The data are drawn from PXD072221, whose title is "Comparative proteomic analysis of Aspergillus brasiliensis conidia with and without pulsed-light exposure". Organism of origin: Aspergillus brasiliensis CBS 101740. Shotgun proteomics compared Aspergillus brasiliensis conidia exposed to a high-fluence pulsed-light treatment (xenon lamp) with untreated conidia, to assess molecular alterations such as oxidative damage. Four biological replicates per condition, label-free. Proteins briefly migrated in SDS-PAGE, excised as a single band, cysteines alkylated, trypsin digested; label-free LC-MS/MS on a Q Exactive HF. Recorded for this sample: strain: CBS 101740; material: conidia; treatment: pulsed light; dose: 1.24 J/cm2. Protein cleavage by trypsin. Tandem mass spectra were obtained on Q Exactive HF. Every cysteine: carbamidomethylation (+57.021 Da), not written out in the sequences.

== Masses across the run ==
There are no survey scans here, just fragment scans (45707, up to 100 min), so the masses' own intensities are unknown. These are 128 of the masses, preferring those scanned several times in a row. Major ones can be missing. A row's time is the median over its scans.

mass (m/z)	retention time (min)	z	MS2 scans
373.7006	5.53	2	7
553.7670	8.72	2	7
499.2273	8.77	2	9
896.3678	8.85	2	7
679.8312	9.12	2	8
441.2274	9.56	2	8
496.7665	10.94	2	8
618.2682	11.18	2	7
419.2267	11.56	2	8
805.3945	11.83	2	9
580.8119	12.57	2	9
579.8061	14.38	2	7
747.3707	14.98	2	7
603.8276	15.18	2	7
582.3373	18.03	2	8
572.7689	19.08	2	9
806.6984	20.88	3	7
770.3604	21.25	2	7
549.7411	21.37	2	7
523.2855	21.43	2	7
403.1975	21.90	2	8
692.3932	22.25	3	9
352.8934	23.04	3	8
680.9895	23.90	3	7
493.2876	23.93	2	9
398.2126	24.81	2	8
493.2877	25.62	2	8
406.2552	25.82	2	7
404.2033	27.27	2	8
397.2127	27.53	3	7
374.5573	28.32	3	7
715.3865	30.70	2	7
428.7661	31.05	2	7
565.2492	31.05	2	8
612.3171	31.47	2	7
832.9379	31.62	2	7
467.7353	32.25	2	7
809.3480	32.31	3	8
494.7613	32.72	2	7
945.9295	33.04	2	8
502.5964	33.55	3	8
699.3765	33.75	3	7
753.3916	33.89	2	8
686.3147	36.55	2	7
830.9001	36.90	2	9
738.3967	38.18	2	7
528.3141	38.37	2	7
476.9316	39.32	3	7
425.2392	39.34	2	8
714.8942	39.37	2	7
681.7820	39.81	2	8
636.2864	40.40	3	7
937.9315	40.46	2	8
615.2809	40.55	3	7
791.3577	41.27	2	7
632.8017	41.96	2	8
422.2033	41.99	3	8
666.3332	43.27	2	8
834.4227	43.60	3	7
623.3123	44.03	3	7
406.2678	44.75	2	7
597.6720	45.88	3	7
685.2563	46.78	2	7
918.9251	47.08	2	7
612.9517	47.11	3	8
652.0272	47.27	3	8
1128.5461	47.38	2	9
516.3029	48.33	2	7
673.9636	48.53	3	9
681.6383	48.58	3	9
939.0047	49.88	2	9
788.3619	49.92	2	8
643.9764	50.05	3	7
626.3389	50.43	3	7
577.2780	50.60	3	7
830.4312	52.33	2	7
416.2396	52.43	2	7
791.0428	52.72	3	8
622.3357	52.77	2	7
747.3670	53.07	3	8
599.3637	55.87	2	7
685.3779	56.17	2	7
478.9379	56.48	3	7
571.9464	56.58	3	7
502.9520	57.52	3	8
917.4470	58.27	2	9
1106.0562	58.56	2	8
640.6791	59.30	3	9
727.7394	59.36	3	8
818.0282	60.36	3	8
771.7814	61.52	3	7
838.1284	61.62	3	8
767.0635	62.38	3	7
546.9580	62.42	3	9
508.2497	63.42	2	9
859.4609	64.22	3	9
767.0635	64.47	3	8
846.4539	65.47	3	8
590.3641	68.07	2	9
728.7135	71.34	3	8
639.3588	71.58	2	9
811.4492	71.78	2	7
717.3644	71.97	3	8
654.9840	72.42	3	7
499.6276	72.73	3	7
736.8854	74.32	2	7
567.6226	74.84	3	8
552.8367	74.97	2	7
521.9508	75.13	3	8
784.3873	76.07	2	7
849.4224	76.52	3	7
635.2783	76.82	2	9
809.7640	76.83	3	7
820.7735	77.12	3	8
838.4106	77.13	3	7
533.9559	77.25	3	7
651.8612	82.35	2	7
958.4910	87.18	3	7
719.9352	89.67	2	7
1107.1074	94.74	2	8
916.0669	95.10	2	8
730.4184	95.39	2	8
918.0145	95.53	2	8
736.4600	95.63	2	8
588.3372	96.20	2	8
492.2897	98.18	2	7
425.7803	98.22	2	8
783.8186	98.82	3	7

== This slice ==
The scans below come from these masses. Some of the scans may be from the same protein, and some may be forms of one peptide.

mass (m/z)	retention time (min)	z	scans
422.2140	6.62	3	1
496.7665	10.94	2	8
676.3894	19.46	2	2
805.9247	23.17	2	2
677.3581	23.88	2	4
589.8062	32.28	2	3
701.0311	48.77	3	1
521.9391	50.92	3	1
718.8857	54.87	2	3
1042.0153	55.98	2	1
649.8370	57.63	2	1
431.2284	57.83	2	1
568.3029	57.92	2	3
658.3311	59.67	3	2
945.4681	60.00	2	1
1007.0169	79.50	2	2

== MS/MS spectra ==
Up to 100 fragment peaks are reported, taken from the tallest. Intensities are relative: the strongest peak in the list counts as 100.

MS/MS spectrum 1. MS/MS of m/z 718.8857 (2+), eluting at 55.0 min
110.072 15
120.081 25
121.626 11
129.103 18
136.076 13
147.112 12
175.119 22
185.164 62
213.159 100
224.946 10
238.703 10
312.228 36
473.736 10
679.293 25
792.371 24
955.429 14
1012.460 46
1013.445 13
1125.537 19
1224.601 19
Top candidate: IVVIGYISSDDQK (confidence 99%)
What each peak is:
mz,ion
129.103,y1-H2O
136.076,imm. Y
147.112,y1
185.164,a2
213.159,b2
312.228,b3
679.293,y6
792.371,y7
955.429,y8
1012.460,y9
1125.537,y10
1224.601,y11

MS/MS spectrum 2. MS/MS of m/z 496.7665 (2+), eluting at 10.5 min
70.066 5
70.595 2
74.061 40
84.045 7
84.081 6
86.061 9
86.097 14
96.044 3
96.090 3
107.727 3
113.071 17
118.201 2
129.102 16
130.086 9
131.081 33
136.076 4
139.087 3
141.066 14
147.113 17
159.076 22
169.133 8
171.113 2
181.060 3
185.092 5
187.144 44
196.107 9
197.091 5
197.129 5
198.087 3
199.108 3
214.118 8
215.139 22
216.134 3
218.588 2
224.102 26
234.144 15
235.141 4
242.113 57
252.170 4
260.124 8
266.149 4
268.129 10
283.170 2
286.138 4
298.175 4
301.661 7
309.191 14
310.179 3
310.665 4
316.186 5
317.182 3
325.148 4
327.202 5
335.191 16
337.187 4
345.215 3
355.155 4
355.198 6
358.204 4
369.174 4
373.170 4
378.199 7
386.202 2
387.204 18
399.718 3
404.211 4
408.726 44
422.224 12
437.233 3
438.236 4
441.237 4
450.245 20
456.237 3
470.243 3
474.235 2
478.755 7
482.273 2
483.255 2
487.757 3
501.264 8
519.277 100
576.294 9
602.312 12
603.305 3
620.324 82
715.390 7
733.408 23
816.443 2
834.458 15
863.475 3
Top candidate: SATELISGSK (confidence 45%) or other (confidence 55%)
What each peak is:
mz,ion
74.061,imm. T
84.045,imm. E-H2O
84.081,imm. K-NH3
86.097,imm. L/I
129.102,y1-H2O
130.086,y1-NH3
131.081,a2
141.066,b2-H2O
147.113,y1
159.076,b2
216.134,y2-H2O
234.144,y2
242.113,b3-H2O
260.124,b3
358.204,y7-H2O²⁺
378.199,y4
408.726,y8-H2O²⁺
487.757,p-H2O²⁺
733.408,y7
816.443,y8-H2O
834.458,y8

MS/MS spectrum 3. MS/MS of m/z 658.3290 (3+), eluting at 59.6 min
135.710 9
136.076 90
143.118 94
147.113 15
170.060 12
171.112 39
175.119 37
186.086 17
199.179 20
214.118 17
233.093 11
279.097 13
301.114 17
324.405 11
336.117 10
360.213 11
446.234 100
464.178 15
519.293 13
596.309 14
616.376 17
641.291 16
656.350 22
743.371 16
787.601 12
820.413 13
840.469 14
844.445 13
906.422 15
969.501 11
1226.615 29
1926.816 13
Top candidate: AVYDGQIEQEAIHSWVK (confidence 99%)
What each peak is:
mz,ion
136.076,imm. Y
143.118,a2
147.113,y1
171.112,b2
186.086,internal-GQ
279.097,internal-YD
301.114,internal-DGQ
336.117,internal-YDG
464.178,internal-YDGQ
519.293,y4
656.350,y5
820.413,y14²⁺
840.469,y7
969.501,y8
1226.615,y10

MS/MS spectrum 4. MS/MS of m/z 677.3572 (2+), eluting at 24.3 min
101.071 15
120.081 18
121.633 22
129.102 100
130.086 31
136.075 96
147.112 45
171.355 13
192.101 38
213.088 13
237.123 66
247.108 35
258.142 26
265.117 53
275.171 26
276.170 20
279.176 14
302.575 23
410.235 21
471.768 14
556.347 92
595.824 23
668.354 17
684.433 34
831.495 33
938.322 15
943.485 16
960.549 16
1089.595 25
Top candidate: YTEEFKPIAQK (confidence 99%)
What each peak is:
mz,ion
101.071,imm. Q
120.081,imm. F
129.102,y1-H2O
130.086,y1-NH3
136.075,imm. Y
147.112,y1
237.123,a2
247.108,b2-H2O
258.142,y2-NH3
265.117,b2
275.171,y2
276.170,internal-FK
471.768,y8-H2O²⁺
556.347,y5
595.824,y10²⁺
668.354,p-H2O²⁺
684.433,y6
831.495,y7
960.549,y8
1089.595,y9

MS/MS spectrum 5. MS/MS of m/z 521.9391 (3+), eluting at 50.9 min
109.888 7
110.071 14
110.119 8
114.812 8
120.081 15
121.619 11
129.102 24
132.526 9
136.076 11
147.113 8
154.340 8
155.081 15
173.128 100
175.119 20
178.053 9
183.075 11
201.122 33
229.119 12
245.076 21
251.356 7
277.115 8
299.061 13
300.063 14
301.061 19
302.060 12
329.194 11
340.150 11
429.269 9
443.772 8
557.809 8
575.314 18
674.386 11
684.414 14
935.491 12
Top candidate: TVEDLANFVKENGK (confidence 90%)
What each peak is:
mz,ion
120.081,imm. F
129.102,y1-H2O
147.113,y1
173.128,a2
201.122,b2
575.314,y5
674.386,y6
935.491,y8

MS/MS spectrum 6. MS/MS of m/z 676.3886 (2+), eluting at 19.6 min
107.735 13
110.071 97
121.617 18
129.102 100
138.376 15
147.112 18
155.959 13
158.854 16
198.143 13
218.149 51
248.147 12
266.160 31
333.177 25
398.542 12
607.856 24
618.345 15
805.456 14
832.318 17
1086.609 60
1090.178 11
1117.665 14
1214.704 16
Top candidate: HKGAINIATIDAK (confidence 99%)
What each peak is:
mz,ion
110.071,imm. H
129.102,y1-H2O
147.112,y1
218.149,y2
248.147,b2-H2O
266.160,b2
333.177,y3
607.856,y12²⁺
618.345,y6
805.456,b8
1086.609,y11
1214.704,y12

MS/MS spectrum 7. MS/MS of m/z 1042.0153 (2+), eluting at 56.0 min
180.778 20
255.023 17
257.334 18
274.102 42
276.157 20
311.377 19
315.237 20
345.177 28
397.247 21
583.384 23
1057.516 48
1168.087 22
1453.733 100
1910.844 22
Top candidate: SEGVEQPSIVLYKDFDEK (confidence 60%) or other (confidence 40%)
What each peak is:
mz,ion
274.102,b3
276.157,y2
397.247,internal-PSIV
1057.516,y8
1453.733,y12

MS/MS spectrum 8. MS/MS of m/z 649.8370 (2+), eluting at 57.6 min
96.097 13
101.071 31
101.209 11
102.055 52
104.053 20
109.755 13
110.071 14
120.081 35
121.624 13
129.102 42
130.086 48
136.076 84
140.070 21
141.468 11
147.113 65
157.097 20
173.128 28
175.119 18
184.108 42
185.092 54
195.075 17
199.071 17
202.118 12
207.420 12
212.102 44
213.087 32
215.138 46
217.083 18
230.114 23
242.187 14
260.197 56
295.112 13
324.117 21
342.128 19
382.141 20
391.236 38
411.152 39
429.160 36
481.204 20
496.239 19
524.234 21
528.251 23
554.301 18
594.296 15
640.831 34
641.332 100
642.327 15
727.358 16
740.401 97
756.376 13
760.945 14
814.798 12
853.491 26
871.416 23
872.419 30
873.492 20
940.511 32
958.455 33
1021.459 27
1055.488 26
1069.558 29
Top candidate: QTESIVSYMIK (confidence 99%)
What each peak is:
mz,ion
101.071,a1
102.055,imm. E
104.053,imm. M
129.102,y1-H2O
130.086,y1-NH3
136.076,imm. Y
147.113,y1
199.071,internal-ES-H2O
202.118,a2
212.102,b2-H2O
213.087,b2-NH3
217.083,internal-ES
230.114,b2
242.187,y2-H2O
260.197,y2
295.112,internal-YM
342.128,b3-NH3
382.141,internal-SYM
391.236,y3
429.160,b4-NH3
554.301,y4
640.831,p-H2O²⁺
641.332,y5
727.358,b7-H2O
740.401,y6
853.491,y7
940.511,y8
1021.459,b9-H2O
1069.558,y9

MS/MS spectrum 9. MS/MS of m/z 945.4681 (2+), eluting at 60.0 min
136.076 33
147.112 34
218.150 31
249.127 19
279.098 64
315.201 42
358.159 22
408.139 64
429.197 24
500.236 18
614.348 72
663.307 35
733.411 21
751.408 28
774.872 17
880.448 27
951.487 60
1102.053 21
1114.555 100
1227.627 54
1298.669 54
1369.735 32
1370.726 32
Top candidate: YDELAALYAEHPDLAAK (confidence 99%)
What each peak is:
mz,ion
136.076,imm. Y
147.112,y1
218.150,y2
279.098,b2
358.159,internal-DEL
408.139,b3
429.197,internal-DELA
614.348,y6
663.307,b6
751.408,y7
880.448,y8
951.487,y9
1114.555,y10
1227.627,y11
1298.669,y12

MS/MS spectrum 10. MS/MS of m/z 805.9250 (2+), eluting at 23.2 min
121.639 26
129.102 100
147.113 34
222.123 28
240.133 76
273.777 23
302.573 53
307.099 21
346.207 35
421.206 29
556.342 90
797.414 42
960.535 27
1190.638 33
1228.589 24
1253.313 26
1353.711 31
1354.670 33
Relative to scan 4, the neutral mass is about 257.14 Da heavier. Shared peaks include that scan's y1, y5 and y8.
Top candidate: EKYTEEFKPIAQK (confidence 99%)
What each peak is:
mz,ion
129.102,y1-H2O
147.113,y1
240.133,b2-H2O
346.207,y3
421.206,b3
556.342,y5
797.414,p-NH3²⁺
960.535,y8
1190.638,y10
1353.711,y11

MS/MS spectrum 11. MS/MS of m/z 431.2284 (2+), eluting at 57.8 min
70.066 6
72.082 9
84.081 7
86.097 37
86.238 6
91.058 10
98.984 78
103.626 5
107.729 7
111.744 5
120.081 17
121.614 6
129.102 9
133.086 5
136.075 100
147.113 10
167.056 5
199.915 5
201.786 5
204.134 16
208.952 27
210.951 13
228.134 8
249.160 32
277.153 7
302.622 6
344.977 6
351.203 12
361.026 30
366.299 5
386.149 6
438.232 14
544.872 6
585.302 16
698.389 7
Top candidate: YLFSFGK (confidence 99%)
What each peak is:
mz,ion
84.081,imm. K-NH3
86.097,imm. L/I
120.081,imm. F
129.102,y1-H2O
136.075,imm. Y
147.113,y1
204.134,y2
249.160,a2
277.153,b2
351.203,y3
438.232,y4
585.302,y5
698.389,y6

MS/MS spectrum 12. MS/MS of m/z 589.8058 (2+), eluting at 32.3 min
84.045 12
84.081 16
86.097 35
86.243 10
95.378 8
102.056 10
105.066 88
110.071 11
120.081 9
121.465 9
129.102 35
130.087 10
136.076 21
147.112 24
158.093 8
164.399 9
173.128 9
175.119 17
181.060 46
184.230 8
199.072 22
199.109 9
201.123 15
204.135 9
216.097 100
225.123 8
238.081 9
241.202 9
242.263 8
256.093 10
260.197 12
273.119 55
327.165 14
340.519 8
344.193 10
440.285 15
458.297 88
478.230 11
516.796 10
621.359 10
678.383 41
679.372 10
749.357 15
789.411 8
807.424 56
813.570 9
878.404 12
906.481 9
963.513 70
Top candidate: SQGVEGYPTLK (confidence 99%)
What each peak is:
mz,ion
84.045,imm. E-H2O
84.081,imm. K-NH3
86.097,imm. L/I
102.056,imm. E
129.102,y1-H2O
130.087,y1-NH3
136.076,imm. Y
147.112,y1
199.072,b2-NH3
199.109,internal-PT
216.097,b2
256.093,b3-NH3
260.197,y2
273.119,b3
440.285,y4-H2O
458.297,y4
621.359,y5
678.383,y6
789.411,y7-H2O
807.424,y7
963.513,y9

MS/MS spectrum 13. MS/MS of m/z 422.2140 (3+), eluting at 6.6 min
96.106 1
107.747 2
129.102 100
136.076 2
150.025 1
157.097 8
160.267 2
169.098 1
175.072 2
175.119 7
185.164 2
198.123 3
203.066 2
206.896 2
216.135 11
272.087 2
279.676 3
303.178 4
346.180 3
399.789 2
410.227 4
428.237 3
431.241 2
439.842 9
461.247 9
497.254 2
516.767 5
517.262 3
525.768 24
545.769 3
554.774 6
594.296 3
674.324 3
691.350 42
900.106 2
Top candidate: GVDSSKPYQGAR (confidence 99%)
What each peak is:
mz,ion
129.102,a2
136.076,imm. Y
157.097,b2
175.072,internal-SS
175.119,y1
198.123,internal-SK-H2O
203.066,internal-DS
216.135,internal-SK
303.178,y3
346.180,y6²⁺
410.227,y7²⁺
431.241,y4
497.254,y9²⁺
545.769,b11²⁺
554.774,y10²⁺
594.296,y5
674.324,y6-NH3
691.350,y6

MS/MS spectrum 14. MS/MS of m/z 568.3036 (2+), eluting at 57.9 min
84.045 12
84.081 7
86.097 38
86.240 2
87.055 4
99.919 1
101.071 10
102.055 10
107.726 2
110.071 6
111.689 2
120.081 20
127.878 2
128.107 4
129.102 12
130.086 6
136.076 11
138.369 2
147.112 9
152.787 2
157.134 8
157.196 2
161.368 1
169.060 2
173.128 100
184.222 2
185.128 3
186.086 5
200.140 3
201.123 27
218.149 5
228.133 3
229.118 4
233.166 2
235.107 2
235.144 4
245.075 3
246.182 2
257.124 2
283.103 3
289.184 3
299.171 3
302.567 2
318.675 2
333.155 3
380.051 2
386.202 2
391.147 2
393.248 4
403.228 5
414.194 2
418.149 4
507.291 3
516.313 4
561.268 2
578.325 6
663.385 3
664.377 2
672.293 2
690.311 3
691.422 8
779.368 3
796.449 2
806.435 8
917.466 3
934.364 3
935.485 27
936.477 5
Compared with scan 5, the neutral mass is about 428.20 Da lighter. Recurring here: that scan's b2 and y1. Shifted by that mass: that scan's y6 to 246.182 (y2 here), y8 to 507.291 (y4 here).
Top candidate: TVEDLANFVK (confidence 99%)
What each peak is:
mz,ion
84.045,imm. E-H2O
84.081,imm. K-NH3
86.097,imm. L/I
87.055,imm. N
102.055,imm. E
120.081,imm. F
129.102,y1-H2O
130.086,y1-NH3
147.112,y1
157.134,internal-LA-CO
173.128,a2
185.128,internal-LA
186.086,internal-AN
201.123,b2
229.118,internal-VE
245.075,internal-ED
246.182,y2
299.171,internal-LAN
333.155,internal-ANF
393.248,y3
414.194,internal-DLAN
507.291,y4
578.325,y5
691.422,y6
806.435,y7
917.466,y8-H2O
935.485,y8

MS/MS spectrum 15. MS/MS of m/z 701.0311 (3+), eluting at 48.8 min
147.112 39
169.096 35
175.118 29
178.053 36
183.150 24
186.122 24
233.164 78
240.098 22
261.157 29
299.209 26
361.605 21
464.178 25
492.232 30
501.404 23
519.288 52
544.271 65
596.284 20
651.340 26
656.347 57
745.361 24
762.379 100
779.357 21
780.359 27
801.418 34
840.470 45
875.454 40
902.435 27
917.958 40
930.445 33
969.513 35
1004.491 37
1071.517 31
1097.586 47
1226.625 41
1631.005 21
Relative to scan 3, the neutral mass is about 128.11 Da heavier. Shared peaks include that scan's y1, y4, y5, y7, y8 and y10.
Top candidate: KAVYDGQIEQEAIHSWVK (confidence 99%)
What each peak is:
mz,ion
147.112,y1
299.209,b3
464.178,internal-YDGQ
519.288,y4
656.347,y5
745.361,b7-NH3
762.379,b7
840.470,y7
875.454,b8
969.513,y8
1004.491,b9
1097.586,y9
1226.625,y10

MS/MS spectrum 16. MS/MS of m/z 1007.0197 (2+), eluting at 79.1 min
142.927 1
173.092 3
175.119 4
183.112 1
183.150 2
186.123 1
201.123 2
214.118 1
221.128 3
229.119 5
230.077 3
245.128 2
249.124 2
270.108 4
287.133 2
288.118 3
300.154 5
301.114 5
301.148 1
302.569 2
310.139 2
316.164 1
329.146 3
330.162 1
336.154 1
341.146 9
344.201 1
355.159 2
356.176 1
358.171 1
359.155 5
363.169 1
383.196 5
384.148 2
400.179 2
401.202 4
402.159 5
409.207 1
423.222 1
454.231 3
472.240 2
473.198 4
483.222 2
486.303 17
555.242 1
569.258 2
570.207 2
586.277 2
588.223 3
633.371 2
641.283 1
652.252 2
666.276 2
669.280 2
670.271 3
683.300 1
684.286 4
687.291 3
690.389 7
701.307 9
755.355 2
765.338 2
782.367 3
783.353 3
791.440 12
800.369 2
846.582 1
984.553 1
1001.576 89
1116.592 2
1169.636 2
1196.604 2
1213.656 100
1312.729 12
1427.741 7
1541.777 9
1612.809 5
Top candidate: IDATANDVPDPITGFPTLR (confidence 99%)
What each peak is:
mz,ion
173.092,internal-AT
175.119,y1
201.123,a2
229.119,b2
230.077,internal-ND
245.128,internal-FP
270.108,internal-DAT-H2O
287.133,internal-TAN
288.118,internal-DAT
300.154,b3
301.114,internal-AND
310.139,internal-PDP
329.146,internal-NDV
358.171,internal-ATAN
359.155,internal-DATA
383.196,b4-H2O
400.179,internal-ANDV
401.202,b4
402.159,internal-TAND
409.207,internal-VPDP
423.222,internal-PDPI
454.231,b5-H2O
472.240,b5
486.303,y4
569.258,b6-NH3
586.277,b6
633.371,y5
683.300,b7-H2O
684.286,b7-NH3
690.389,y6
701.307,b7
782.367,b8-H2O
783.353,b8-NH3
791.440,y7
800.369,b8
984.553,y9-NH3
1001.576,y9
1116.592,y10
1213.656,y11
1312.729,y12
1427.741,y13
1541.777,y14
1612.809,y15

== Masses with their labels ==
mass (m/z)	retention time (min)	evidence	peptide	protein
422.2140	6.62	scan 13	GVDSSKPYQGAR	Protein disulfide-isomerase (A0A1L9UUR7)
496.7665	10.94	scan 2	SATELISGSK (only a guess)	-
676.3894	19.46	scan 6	HKGAINIATIDAK	Protein disulfide-isomerase (A0A1L9UUR7)
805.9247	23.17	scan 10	EKYTEEFKPIAQK	Protein disulfide-isomerase (A0A1L9UUR7)
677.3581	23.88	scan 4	YTEEFKPIAQK	Protein disulfide-isomerase (A0A1L9UUR7)
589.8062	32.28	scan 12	SQGVEGYPTLK	Protein disulfide-isomerase (A0A1L9UUR7)
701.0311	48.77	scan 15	KAVYDGQIEQEAIHSWVK	Protein disulfide-isomerase (A0A1L9UUR7)
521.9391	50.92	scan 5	TVEDLANFVKENGK	Protein disulfide-isomerase (A0A1L9UUR7)
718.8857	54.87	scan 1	IVVIGYISSDDQK	Protein disulfide-isomerase (A0A1L9UUR7)
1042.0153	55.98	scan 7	SEGVEQPSIVLYKDFDEK (uncertain)	Protein disulfide-isomerase (A0A1L9UUR7), if the peptide is right
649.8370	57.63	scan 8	QTESIVSYMIK	Protein disulfide-isomerase (A0A1L9UUR7)
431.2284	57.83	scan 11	YLFSFGK	Cytochrome P450 (A0A1L9UT29)
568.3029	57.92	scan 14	TVEDLANFVK	Protein disulfide-isomerase (A0A1L9UUR7)
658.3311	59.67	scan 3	AVYDGQIEQEAIHSWVK	Protein disulfide-isomerase (A0A1L9UUR7)
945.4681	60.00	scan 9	YDELAALYAEHPDLAAK	Protein disulfide-isomerase (A0A1L9UUR7)
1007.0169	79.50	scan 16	IDATANDVPDPITGFPTLR	Protein disulfide-isomerase (A0A1L9UUR7)

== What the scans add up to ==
- Scans 1, 3, 4, 5, 6, 8, 9, 10, 12, 13, 14, 15 and 16: 13 peptides of Protein disulfide-isomerase (ASPBRDRAFT_191653, A0A1L9UUR7). These scans cover residues 92-102, 106-128, 151-163, 210-227, 264-289, 399-415, 421-439 and 457-470 of its 515 residues. Scan 7 may belong here too.